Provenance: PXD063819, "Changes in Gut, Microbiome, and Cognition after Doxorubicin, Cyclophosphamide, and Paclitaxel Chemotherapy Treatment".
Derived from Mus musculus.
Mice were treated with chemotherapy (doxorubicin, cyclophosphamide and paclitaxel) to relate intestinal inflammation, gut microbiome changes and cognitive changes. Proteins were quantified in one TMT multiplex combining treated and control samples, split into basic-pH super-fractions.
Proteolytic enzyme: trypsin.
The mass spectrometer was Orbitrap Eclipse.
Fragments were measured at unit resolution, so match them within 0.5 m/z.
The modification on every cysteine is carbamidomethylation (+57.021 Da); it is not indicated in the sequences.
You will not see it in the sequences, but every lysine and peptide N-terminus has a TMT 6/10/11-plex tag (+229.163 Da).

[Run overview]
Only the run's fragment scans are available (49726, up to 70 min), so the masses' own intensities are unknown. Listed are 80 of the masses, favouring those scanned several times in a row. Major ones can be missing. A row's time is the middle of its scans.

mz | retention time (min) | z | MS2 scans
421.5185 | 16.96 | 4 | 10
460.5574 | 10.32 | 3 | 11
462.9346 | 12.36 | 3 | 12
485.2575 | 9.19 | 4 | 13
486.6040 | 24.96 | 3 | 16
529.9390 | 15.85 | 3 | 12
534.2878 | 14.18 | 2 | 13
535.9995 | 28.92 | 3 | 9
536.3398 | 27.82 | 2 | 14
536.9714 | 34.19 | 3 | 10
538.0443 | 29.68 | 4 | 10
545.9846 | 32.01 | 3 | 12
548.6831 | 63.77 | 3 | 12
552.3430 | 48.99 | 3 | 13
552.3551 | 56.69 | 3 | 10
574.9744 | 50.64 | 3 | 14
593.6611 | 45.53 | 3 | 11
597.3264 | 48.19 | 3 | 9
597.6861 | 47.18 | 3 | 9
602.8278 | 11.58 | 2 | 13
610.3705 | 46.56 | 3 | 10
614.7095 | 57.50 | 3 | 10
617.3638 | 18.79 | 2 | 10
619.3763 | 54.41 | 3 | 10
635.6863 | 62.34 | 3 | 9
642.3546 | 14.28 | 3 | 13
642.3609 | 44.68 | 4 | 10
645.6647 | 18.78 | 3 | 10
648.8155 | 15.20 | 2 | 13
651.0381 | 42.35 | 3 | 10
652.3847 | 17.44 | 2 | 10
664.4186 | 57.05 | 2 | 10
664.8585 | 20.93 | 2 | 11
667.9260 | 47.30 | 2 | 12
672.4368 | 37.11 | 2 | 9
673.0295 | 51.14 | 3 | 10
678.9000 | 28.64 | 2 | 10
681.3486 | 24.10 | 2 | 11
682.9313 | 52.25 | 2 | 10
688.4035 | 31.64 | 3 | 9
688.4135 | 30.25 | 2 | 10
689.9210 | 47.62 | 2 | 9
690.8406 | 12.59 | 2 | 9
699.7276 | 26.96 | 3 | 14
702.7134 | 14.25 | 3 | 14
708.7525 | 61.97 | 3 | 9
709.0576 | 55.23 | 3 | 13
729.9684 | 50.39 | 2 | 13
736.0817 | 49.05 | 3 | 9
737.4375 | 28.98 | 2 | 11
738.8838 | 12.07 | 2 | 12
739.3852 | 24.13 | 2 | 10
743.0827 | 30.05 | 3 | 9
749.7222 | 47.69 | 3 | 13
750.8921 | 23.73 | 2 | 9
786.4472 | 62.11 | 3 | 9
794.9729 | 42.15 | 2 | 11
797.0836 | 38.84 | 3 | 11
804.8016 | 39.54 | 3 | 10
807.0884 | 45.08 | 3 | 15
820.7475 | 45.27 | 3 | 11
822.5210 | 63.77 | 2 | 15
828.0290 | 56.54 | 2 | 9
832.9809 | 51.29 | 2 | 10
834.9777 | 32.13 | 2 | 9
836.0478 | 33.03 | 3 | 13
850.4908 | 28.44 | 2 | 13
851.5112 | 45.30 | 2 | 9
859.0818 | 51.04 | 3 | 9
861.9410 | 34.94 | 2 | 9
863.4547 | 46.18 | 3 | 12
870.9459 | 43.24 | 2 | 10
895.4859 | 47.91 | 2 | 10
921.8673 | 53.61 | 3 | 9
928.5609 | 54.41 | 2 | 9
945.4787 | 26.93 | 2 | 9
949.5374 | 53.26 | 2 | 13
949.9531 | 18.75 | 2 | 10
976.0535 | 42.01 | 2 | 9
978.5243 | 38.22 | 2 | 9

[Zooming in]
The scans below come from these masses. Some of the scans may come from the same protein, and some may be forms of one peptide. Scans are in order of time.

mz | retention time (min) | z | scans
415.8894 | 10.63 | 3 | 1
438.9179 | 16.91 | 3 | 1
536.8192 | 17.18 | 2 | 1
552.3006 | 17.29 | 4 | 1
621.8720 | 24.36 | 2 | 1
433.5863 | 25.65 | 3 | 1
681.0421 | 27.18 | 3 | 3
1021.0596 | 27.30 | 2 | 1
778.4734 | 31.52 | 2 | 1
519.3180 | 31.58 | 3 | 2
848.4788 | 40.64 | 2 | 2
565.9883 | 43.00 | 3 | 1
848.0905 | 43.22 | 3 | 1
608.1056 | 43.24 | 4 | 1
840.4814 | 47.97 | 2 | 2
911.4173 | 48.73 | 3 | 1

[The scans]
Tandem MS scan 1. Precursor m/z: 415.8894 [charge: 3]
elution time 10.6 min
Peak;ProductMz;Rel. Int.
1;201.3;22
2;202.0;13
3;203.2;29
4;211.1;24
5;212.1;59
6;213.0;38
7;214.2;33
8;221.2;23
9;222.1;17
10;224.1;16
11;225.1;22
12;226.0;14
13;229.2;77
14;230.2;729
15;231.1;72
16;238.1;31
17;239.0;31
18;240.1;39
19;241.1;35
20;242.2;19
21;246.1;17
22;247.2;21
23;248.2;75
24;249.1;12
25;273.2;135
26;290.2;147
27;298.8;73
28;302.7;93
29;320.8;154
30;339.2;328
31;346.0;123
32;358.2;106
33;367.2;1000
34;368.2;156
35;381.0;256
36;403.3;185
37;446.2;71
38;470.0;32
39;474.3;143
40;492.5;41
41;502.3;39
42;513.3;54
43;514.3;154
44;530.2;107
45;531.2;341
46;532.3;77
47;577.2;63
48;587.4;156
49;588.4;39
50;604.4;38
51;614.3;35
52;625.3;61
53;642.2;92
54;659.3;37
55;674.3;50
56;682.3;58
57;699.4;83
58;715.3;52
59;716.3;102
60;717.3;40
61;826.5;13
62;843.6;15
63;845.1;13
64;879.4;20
Explained peaks: b1 at 367.2, y4 at 531.2, a1 at 339.2, y3 at 403.3, b1 13C at 368.2, b3 at 587.4, y4-NH3 at 514.3, y2 at 290.2, y2-NH3 at 273.2, b2 at 530.2, b4(2+) at 358.2, y6 at 716.3, y5-NH3 at 642.2, y6-NH3 at 699.4, y4 13C at 532.3, b4 at 715.3, y6 13C at 717.3, b3 13C at 588.4, a2 at 502.3, y5 at 659.3, y7 at 879.4
Peptide candidates:
#1 HYGQQIDR - confident
From: Zinc phosphodiesterase ELAC protein 2 (Elac2, Q80Y81)

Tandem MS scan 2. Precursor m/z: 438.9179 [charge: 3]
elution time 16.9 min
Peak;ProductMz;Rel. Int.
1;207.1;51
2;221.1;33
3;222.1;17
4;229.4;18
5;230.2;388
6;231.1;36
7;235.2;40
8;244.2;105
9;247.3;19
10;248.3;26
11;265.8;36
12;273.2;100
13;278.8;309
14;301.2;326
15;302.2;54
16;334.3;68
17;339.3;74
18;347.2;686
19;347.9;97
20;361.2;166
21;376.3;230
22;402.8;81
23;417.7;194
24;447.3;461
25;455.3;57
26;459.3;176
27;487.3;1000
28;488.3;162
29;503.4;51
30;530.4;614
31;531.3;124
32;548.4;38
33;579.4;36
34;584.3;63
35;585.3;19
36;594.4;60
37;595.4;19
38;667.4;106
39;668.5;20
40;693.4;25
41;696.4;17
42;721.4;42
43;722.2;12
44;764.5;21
Explained peaks: b2 at 487.3, y2 at 447.3, b1 at 301.2, y1 at 376.3, a2 at 459.3, b4(2+) at 361.2, b2 13C at 488.3, b2(2+) at 244.2, a1 at 273.2, b3 at 584.3, y3 at 594.4, b4 at 721.4, b3 13C at 585.3, y3 13C at 595.4, b4 13C at 722.2
Peptide candidates:
#1 AWPHM[+15.9949]AK - confident
From: Triokinase/FMN cyclase (Tkfc, Q8VC30)

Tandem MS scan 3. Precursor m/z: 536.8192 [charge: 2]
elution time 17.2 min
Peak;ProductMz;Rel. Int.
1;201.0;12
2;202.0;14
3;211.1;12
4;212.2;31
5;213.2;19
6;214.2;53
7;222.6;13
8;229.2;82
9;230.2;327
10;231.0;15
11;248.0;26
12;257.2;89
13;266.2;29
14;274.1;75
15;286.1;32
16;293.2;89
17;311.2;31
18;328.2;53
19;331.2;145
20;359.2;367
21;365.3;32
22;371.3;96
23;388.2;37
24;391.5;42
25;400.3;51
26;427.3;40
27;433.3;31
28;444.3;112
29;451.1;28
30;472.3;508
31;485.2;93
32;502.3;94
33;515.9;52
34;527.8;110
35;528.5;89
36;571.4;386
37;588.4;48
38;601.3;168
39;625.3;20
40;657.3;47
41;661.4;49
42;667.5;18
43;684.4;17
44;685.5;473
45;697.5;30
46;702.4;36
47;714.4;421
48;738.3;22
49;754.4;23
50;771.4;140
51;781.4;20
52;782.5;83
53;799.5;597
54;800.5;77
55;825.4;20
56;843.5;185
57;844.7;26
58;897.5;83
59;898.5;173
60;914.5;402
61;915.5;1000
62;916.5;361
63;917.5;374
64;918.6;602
Explained peaks: b5 at 799.5, b2 at 472.3, b4 at 685.5, y6 at 714.4, b3 at 571.4, b1 at 359.2, b6 at 898.5, y5 at 601.3, a1 at 331.2, a5 at 771.4, a2 at 444.3, precursor-H2O(2+) at 527.8, y4 at 502.3, y4-NH3 at 485.2, y2-NH3 at 257.2, b5-NH3 at 782.5, b5 13C at 800.5, y2 at 274.1, y3 at 388.2, y6-NH3 at 697.5, b5-H2O at 781.4
Peptide candidates:
#1 EIVNNVR - confident
From: DNA topoisomerase 2-beta (Top2b, Q64511)

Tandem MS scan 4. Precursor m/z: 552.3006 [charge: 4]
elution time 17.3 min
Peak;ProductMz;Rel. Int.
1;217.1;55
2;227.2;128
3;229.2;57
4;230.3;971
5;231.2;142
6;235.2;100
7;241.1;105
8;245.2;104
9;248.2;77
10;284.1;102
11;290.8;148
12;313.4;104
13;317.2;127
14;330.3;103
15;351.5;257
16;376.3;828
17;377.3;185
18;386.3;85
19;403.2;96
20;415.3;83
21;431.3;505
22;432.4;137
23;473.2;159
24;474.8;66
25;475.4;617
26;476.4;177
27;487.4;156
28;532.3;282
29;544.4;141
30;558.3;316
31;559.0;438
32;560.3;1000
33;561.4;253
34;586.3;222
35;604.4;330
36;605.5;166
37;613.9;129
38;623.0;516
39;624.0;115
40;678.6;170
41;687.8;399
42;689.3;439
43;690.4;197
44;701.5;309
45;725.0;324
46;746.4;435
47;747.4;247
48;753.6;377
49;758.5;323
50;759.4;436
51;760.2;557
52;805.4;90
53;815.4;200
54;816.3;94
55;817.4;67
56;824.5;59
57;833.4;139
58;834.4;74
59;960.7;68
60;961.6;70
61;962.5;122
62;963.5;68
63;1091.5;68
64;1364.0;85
Explained peaks: b3 at 560.3, y1 at 376.3, y2 at 475.4, y7(2+) at 623.0, b2 at 431.3, b4 at 689.3, y10(2+) at 759.4, b5 at 746.4, y8(2+) at 687.8, b10(2+) at 753.6, y3 at 604.4, b9(2+) at 725.0, y5 at 758.5, y4 at 701.5, a3 at 532.3, y4(2+) at 351.5, b3 13C at 561.4, b5 13C at 747.4, b6-H2O at 815.4, b4 13C at 690.4, y1 13C at 377.3, y2 13C at 476.4, y8-H2O(2+) at 678.6, y3 13C at 605.5, b6 at 833.4, b2 13C at 432.4, b1 at 317.2, b7 at 962.5, a2 at 403.2, b6-H2O 13C at 816.3, a6 at 805.4, b6 13C at 834.4, b7 13C at 963.5, b8 at 1091.5
Peptide candidates:
#1 SNEEGSEEKGPEVK - confident
From: 14-3-3 protein sigma (Sfn, O70456)

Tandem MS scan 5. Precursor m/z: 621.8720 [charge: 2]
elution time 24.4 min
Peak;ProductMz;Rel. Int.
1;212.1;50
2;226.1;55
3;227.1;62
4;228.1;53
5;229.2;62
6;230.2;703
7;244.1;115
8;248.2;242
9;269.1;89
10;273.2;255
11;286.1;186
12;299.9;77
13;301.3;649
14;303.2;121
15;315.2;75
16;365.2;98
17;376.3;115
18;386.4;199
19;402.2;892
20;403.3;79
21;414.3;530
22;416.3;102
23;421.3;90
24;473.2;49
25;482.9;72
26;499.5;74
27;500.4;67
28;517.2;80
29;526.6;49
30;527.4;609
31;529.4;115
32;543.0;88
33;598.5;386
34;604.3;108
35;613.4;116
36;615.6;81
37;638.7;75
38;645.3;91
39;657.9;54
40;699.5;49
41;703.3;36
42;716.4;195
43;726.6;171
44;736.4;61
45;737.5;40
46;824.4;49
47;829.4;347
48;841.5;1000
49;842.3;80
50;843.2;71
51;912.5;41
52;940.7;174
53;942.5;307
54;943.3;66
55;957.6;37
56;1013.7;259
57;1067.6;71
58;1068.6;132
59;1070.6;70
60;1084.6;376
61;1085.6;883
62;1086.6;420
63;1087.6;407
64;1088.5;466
Explained peaks: b6 at 841.5, y3 at 402.2, b1 at 301.3, b3 at 527.4, b2 at 414.3, b4 at 598.5, y7 at 829.4, y8 at 942.5, a1 at 273.2, a2 at 386.4, y6 at 716.4, y2-NH3 at 286.1, b7 at 940.7, b5 at 726.6, b8 at 1068.6, y2 at 303.2, y5 at 645.3, y4 at 517.2, y3 13C at 403.3, a3 at 499.5, y8 13C at 943.3, b6-NH3 at 824.4, a7 at 912.5
Peptide candidates:
#1 AILAQDVQR - confident
From: Adhesion G protein-coupled receptor F5 (Adgrf5, G5E8Q8)

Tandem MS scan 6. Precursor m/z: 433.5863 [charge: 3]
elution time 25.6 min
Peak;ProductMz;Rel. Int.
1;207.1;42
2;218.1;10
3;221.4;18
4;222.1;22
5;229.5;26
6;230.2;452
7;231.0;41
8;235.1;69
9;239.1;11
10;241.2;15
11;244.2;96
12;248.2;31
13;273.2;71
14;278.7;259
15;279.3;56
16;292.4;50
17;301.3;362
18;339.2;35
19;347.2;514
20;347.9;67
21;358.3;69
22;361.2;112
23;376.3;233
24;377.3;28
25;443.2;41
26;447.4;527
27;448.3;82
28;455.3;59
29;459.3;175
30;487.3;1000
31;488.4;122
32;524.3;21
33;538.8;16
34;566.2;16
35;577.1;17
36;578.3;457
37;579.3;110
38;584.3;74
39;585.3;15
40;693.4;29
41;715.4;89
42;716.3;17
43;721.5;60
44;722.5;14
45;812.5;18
Compared with scan 2, this peptide measures about 15.99 Da lighter. The peaks in common include that scan's b1, b2, b2(2+), b3, b4, b4(2+), y1 and y2. Moved by the same mass: scan 2's y3 to 578.3.
Explained peaks: b2 at 487.3, y2 at 447.4, y3 at 578.3, b1 at 301.3, y1 at 376.3, a2 at 459.3, b2 13C at 488.4, b4(2+) at 361.2, y3 13C at 579.3, b2(2+) at 244.2, y4 at 715.4, y2 13C at 448.3, b3 at 584.3, a1 at 273.2, b4 at 721.5, y1 13C at 377.3, y5 at 812.5, y4 13C at 716.3, b3 13C at 585.3, b4 13C at 722.5
Peptide candidates:
#1 AWPHMAK - confident
From: Triokinase/FMN cyclase (Tkfc, Q8VC30)

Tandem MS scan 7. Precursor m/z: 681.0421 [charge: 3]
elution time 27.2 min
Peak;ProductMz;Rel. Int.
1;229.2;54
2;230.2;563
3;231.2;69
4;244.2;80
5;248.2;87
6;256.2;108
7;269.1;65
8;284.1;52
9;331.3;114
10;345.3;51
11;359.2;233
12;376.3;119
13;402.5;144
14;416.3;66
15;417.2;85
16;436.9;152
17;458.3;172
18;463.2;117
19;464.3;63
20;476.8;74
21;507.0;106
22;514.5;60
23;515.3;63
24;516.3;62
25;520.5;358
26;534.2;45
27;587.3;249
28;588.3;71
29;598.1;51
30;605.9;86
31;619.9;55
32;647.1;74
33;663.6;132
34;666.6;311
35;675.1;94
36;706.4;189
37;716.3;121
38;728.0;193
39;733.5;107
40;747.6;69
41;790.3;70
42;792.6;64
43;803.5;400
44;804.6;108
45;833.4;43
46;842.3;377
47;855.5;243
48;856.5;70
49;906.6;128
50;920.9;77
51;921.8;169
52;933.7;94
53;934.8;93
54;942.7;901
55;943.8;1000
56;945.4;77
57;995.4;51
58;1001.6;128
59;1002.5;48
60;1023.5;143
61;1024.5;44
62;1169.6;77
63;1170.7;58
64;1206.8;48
Explained peaks: y5 at 803.5, y13(2+) at 842.3, y3 or b7(2+) at 520.5, b3 at 587.3, b5-NH3 at 855.5, b1 at 359.2, y11(2+) at 728.0, y4 at 706.4, b2 at 458.3, y5(2+) at 402.5, b7-NH3 at 1023.5, y10(2+) at 663.6, y7 at 1001.6, b4 at 716.3, y1 at 376.3, y2 at 463.2, a1 at 331.3, y5 13C at 804.6, precursor-H2O(3+) at 675.1, y9 at 1169.6, b3 13C at 588.3, b5-NH3 13C at 856.5, y12(2+) at 792.6, y9 13C at 1170.7, b9(2+) at 619.9, y7 13C at 1002.5, b7-NH3 13C at 1024.5
Peptide candidates:
#1 EVEERPAPTPWGSK - confident
From: Actin-related protein 2/3 complex subunit 1B (Arpc1b, Q9WV32)

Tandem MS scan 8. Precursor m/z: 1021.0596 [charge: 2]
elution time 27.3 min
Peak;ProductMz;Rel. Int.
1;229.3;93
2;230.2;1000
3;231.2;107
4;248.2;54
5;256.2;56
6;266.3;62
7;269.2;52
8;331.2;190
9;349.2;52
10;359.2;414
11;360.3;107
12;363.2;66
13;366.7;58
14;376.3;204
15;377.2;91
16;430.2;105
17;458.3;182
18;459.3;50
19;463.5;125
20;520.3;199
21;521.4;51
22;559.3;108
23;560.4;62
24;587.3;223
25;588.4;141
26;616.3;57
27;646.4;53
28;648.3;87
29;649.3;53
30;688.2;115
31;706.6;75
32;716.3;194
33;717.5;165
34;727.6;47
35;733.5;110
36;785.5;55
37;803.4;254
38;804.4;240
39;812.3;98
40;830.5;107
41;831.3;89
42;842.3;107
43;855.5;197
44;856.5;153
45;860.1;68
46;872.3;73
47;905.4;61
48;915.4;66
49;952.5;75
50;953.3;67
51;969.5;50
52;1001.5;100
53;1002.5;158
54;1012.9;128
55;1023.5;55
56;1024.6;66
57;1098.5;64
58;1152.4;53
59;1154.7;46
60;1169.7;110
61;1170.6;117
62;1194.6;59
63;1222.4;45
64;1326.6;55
Same neutral mass as scan 7, at another charge and at about the same time. Shared peaks include that scan's b4, y1, y2, y4, y5, y7, y9 and y13(2+).
Explained peaks: b1 at 359.2, y5 at 803.4, b3 at 587.3, y1 at 376.3, y3 at 520.3, b5-NH3 at 855.5, b4 at 716.3, a1 at 331.2, b2 at 458.3, y2 at 463.5, y9 at 1169.7, a3 at 559.3, b1 13C at 360.3, y13(2+) at 842.3, a2 at 430.2, y7 at 1001.5, b6-NH3 at 952.5, y4 at 706.6, y5-H2O at 785.5, b7-NH3 at 1023.5, y3 13C at 521.4, b6 at 969.5, b2 13C at 459.3
Peptide candidates:
#1 EVEERPAPTPWGSK - confident
From: Actin-related protein 2/3 complex subunit 1B (Arpc1b, Q9WV32)

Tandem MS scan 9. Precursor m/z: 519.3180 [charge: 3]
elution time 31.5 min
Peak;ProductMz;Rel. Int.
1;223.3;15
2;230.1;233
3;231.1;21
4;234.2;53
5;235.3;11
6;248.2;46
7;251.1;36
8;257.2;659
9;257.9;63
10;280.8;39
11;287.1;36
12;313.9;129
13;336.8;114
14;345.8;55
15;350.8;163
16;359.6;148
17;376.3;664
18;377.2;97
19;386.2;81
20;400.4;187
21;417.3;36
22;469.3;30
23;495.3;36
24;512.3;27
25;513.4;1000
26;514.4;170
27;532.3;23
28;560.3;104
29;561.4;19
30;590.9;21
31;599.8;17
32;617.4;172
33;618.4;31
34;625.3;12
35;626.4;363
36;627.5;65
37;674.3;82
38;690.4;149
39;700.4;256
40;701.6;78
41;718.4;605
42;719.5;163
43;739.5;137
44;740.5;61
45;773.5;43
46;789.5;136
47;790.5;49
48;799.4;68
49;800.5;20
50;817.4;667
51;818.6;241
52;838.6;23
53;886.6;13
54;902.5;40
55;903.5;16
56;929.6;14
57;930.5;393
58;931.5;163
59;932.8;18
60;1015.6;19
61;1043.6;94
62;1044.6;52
Explained peaks: y2 at 513.4, b6 at 817.4, y1 at 376.3, y2(2+) at 257.2, b5 at 718.4, b7 at 930.5, y3 at 626.4, b5-H2O at 700.4, b6 13C at 818.6, b6-H2O(2+) or b2 at 400.4, b4 at 617.4, y2 13C at 514.4, b7 13C at 931.5, b5 13C at 719.5, b5-H2O(2+) at 350.8, b5(2+) at 359.6, y4 at 739.5, y3(2+) or y6(3+) at 313.9, b3 at 560.3, y1 13C at 377.2, b8 at 1043.6, y8(3+) at 386.2, b6-H2O at 799.4, y3 13C at 627.5, y4 13C at 740.5, b8 13C at 1044.6, b1 at 287.1, y2-H2O at 495.3, b4 13C at 618.4, a3 at 532.3, y5 at 838.6, b9(2+) at 590.9, b6-H2O 13C at 800.5, b3 13C at 561.4
Peptide candidates:
#1 GLCGTVLIHK - confident
From: Triokinase/FMN cyclase (Tkfc, Q8VC30)

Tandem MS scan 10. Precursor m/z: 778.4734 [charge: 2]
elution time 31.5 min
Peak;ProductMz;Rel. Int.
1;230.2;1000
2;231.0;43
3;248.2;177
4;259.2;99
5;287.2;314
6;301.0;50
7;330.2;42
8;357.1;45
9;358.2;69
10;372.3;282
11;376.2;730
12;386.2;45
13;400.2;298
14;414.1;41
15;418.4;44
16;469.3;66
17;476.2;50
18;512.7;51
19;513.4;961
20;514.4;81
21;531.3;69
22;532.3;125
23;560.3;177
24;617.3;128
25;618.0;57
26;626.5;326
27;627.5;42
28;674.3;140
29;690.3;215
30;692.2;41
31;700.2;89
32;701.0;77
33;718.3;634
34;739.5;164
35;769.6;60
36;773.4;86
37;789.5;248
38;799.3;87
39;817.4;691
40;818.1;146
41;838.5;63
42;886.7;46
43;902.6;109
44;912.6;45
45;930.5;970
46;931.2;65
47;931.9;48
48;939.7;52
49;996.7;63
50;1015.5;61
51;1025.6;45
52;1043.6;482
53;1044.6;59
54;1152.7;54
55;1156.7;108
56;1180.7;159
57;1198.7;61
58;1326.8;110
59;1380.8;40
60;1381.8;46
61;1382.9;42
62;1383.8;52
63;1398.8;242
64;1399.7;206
Same neutral mass as scan 9, in a different charge state and at about the same time. The peaks in common include that scan's b6, b7, b8, y1, y2, y3, y4 and y5.
Explained peaks: b7 at 930.5, y2 at 513.4, y1 at 376.2, b6 at 817.4, b5 at 718.3, b8 at 1043.6, y3 at 626.5, b1 at 287.2, b2 at 400.2, a2 at 372.3, a6 at 789.5, a5 at 690.3, b3 at 560.3, y4 at 739.5, b9 at 1180.7, b4 at 617.3, a3 at 532.3, y8 at 1156.7, a1 at 259.2, y2 13C at 514.4, y1-H2O at 358.2, y5 at 838.5, y7 at 996.7, a8 at 1015.5, precursor-H2O(2+) at 769.6, b8 13C at 1044.6, a9 at 1152.7, y6 at 939.7, b8-H2O at 1025.6, b7-H2O at 912.6, y3 13C at 627.5
Peptide candidates:
#1 GLCGTVLIHK - confident
From: Triokinase/FMN cyclase (Tkfc, Q8VC30)

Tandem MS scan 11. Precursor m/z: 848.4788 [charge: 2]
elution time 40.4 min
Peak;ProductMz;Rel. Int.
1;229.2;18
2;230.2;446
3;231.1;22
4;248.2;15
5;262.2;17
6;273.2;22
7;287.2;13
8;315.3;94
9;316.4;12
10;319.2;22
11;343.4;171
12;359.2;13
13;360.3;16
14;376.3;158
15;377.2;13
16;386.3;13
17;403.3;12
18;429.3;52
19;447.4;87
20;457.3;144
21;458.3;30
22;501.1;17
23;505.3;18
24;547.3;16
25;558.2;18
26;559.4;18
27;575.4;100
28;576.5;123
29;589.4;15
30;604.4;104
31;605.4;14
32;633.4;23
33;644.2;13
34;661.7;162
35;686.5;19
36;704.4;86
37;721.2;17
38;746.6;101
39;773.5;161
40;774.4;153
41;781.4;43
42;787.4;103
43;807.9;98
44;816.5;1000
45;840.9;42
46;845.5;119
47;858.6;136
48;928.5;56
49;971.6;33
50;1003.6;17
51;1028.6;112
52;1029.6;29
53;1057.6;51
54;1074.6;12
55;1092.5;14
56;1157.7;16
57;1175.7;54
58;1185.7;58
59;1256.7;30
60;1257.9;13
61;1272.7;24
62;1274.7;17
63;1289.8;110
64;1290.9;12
Explained peaks: b1 at 343.4, y1 at 376.3, b2 at 457.3, a3 at 576.5, b6 at 845.5, b3 at 604.4, a5 at 746.6, y3 at 575.4, a1 at 315.3, y2 at 447.4, y4 at 704.4, b2 13C at 458.3, a4 at 633.4, b3 13C at 605.4, y1 13C at 377.2
Peptide candidates:
#1 LNFGLAM[+15.9949]EQAK - confident
From: Triokinase/FMN cyclase (Tkfc, Q8VC30)

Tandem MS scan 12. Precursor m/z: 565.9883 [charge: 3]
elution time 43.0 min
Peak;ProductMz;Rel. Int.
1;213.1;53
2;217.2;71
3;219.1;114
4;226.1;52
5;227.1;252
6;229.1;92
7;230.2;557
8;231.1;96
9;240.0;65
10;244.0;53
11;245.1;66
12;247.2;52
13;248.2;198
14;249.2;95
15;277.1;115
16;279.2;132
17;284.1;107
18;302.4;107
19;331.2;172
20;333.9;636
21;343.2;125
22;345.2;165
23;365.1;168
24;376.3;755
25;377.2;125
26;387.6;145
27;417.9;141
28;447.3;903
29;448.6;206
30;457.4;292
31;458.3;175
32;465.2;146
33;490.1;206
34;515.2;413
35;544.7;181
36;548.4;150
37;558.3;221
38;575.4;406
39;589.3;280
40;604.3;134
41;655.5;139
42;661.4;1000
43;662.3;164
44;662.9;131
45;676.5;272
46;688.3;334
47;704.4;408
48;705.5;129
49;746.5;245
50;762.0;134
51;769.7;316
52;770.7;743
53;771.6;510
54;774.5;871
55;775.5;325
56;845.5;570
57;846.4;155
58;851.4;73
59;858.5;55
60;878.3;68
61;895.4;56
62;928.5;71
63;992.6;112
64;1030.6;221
The same neutral mass as scan 11, in a different charge state, but 3 min later. Recurring here: scan 11's b1, b2, b3, b6, y1, y2, y3 and y4.
Explained peaks: b4 at 661.4, y2 at 447.3, b5 at 774.5, y1 at 376.3, b6 at 845.5, y4 at 704.4, y3 at 575.4, b5 13C at 775.5, b2 at 457.4, y3-NH3 at 558.3, b4 13C at 662.3, b6 13C at 846.4, b5(2+) at 387.6, b3 at 604.3, y4 13C at 705.5, y1 13C at 377.2, b1 at 343.2, b7 at 992.6, y5 at 851.4
Peptide candidates:
#1 LNFGLAM[+15.9949]EQAK - confident
From: Triokinase/FMN cyclase (Tkfc, Q8VC30)

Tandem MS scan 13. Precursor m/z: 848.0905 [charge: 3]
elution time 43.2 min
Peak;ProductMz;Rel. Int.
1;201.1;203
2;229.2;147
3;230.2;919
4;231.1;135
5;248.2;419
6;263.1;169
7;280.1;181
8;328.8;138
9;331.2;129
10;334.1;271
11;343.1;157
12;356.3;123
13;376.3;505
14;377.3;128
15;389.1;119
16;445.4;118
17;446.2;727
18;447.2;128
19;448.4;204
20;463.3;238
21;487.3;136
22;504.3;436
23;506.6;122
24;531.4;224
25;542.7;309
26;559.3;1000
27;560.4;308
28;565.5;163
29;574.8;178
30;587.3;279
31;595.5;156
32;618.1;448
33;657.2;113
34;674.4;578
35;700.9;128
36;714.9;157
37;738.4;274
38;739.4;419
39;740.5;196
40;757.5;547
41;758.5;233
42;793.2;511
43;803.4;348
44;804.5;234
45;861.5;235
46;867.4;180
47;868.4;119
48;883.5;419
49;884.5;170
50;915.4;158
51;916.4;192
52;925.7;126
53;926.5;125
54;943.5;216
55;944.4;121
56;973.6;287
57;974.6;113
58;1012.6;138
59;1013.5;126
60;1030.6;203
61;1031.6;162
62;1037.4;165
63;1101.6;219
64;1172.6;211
Explained peaks: b3 at 559.3, b2 at 446.2, b5 at 757.5, y1 at 376.3, y2 at 504.3, b5-H2O at 739.4, b3 13C at 560.4, y4 at 738.4, b5 13C at 758.5, a3 at 531.4, b8 at 1101.6, b6 at 943.5, b9 at 1172.6, b7 at 1030.6, b5-H2O 13C at 740.5, y5 at 867.4, y7 at 1037.4, b7 13C at 1031.6, b7-H2O at 1012.6, y2-NH3 at 487.3, b1 at 331.2, b2 13C at 447.2, y1 13C at 377.3, b6 13C at 944.4, y5 13C at 868.4
Peptide candidates:
#1 TDLPTWSAAM[+15.9949]DAGLESM[+15.9949]QK - confident
From: Triokinase/FMN cyclase (Tkfc, Q8VC30)

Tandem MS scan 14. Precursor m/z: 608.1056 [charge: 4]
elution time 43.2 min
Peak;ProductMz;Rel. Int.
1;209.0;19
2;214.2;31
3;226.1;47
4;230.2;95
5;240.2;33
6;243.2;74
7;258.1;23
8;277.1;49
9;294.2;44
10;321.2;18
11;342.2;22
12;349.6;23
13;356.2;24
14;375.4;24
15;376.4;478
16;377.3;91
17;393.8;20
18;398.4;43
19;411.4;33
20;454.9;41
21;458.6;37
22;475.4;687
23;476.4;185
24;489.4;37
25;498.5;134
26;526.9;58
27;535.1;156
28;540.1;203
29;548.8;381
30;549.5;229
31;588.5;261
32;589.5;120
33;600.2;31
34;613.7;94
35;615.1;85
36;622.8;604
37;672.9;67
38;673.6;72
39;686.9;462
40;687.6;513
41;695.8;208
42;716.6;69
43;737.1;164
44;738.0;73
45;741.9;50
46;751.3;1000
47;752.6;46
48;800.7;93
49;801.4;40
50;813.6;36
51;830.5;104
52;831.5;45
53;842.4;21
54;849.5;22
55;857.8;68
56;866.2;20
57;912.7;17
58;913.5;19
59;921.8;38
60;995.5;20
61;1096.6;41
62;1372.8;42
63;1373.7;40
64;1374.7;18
Explained peaks: b9(2+) at 751.3, y2 at 475.4, b7(2+) at 622.8, y1 at 376.4, b8(2+) at 686.9, b6(2+) at 548.8, y3 at 588.5, b6-H2O(2+) at 540.1, y2 13C at 476.4, b5(2+) at 498.5, y3 13C at 589.5, y5 at 830.5, b7-H2O(2+) at 613.7, b10(2+) at 800.7, y1 13C at 377.3, b11(2+) at 857.8, y11-H2O(2+) at 752.6, y5 13C at 831.5, b8 at 1372.8, b4(2+) at 454.9, b6 at 1096.6, b8 13C at 1373.7, y5-NH3 at 813.6, b3(2+) at 411.4, b5 at 995.5
Peptide candidates:
#1 KFSSSTFEQVNQLVK - confident
From: Vitamin D-binding protein (Gc, P21614)

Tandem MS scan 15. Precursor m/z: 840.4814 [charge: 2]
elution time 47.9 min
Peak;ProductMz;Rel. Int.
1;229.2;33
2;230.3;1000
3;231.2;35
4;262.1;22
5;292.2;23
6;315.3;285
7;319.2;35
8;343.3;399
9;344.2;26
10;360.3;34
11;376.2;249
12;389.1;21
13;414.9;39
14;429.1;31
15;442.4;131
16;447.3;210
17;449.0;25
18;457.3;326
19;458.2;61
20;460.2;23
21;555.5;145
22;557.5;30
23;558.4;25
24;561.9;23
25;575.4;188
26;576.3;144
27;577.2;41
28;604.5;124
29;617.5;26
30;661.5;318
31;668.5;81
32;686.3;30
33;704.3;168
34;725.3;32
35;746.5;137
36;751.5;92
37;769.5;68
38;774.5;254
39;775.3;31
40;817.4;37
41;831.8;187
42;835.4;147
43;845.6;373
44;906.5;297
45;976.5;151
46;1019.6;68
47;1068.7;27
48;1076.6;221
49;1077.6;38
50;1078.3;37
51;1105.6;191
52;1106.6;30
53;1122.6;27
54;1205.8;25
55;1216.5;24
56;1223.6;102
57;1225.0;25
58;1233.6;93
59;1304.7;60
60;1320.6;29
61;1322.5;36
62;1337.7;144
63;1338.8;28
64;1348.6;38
Compared with scan 11, this peptide measures about 15.99 Da lighter. Recurring here: scan 11's b1, b2, b3, b6, y1, y2, y3 and y4.
Explained peaks: b1 at 343.3, b6 at 845.6, b2 at 457.3, b4 at 661.5, y6 at 906.5, a1 at 315.3, b5 at 774.5, y1 at 376.2, y8 at 1076.6, y2 at 447.3, b8 at 1105.6, y3 at 575.4, y4 at 704.3, b7 at 976.5, y5 at 835.4, y10 at 1337.7, a5 at 746.5, b3 at 604.5, y9 at 1223.6, b9 at 1233.6, y7 at 1019.6, b2 13C at 458.2, b10 at 1304.7, y5-H2O at 817.4, b5 13C at 775.3, b8 13C at 1106.6, y3-H2O at 557.5, y10-NH3 at 1320.6, y10 13C at 1338.8
Peptide candidates:
#1 LNFGLAMEQAK - confident
From: Triokinase/FMN cyclase (Tkfc, Q8VC30)

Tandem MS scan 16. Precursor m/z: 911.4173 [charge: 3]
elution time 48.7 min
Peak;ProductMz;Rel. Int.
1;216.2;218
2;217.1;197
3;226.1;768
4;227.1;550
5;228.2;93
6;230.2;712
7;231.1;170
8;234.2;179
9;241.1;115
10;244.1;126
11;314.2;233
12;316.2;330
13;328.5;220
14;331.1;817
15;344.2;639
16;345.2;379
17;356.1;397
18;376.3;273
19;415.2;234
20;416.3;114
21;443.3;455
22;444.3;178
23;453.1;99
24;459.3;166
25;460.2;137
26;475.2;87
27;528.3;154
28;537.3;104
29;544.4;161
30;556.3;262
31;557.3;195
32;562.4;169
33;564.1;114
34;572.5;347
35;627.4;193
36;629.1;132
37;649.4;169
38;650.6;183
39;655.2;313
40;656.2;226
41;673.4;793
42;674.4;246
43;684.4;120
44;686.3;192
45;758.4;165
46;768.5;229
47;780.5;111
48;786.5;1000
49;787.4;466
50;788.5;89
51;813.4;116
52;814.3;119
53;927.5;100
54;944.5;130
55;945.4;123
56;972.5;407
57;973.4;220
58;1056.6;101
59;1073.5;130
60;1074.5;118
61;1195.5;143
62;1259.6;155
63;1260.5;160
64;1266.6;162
Explained peaks: b5 at 786.5, y3 at 331.1, b4 at 673.4, b2(2+) at 230.2, b5 13C at 787.4, b6 at 972.5, b3 at 572.5, b4 13C at 674.4, b5-H2O at 768.5, b6 13C at 973.4, y6 at 686.3, y2 at 234.2, b2 at 459.3, a3 at 544.4, b9 at 1259.6, y4 at 460.2, b7 at 1073.5, b7-NH3 at 1056.6
Peptide candidates:
#1 DNLTLWTADSAGEEGGEAPEEPQS - confident
From: 14-3-3 protein sigma (Sfn, O70456)

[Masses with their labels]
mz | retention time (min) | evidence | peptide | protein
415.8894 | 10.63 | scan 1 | HYGQQIDR | Elac2
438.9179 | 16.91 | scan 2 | AWPHM[+15.9949]AK | Tkfc
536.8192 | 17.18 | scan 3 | EIVNNVR | Top2b
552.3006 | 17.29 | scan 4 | SNEEGSEEKGPEVK | Sfn
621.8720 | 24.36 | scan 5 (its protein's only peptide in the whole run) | AILAQDVQR | Adgrf5 (rests on one peptide)
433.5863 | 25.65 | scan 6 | AWPHMAK | Tkfc
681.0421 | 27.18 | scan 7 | EVEERPAPTPWGSK | Arpc1b
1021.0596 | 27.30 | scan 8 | EVEERPAPTPWGSK | Arpc1b
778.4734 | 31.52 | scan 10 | GLCGTVLIHK | Tkfc
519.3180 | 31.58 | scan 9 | GLCGTVLIHK | Tkfc
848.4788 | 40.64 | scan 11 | LNFGLAM[+15.9949]EQAK | Tkfc
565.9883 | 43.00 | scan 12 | LNFGLAM[+15.9949]EQAK | Tkfc
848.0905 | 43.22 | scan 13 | TDLPTWSAAM[+15.9949]DAGLESM[+15.9949]QK | Tkfc
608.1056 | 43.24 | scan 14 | KFSSSTFEQVNQLVK | Gc
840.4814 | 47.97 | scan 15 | LNFGLAMEQAK | Tkfc
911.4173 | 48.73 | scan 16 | DNLTLWTADSAGEEGGEAPEEPQS | Sfn

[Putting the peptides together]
- Scans 2, 6, 9, 10, 11, 12, 13 and 15: 4 peptides of Triokinase/FMN cyclase (Tkfc, Q8VC30). These scans cover residues 116-126, 153-162, 335-341 and 466-484 of its 578 residues.
- Scans 4 and 16: 2 peptides of 14-3-3 protein sigma (Sfn, O70456). These scans cover residues 69-82 and 225-248 of its 248 residues.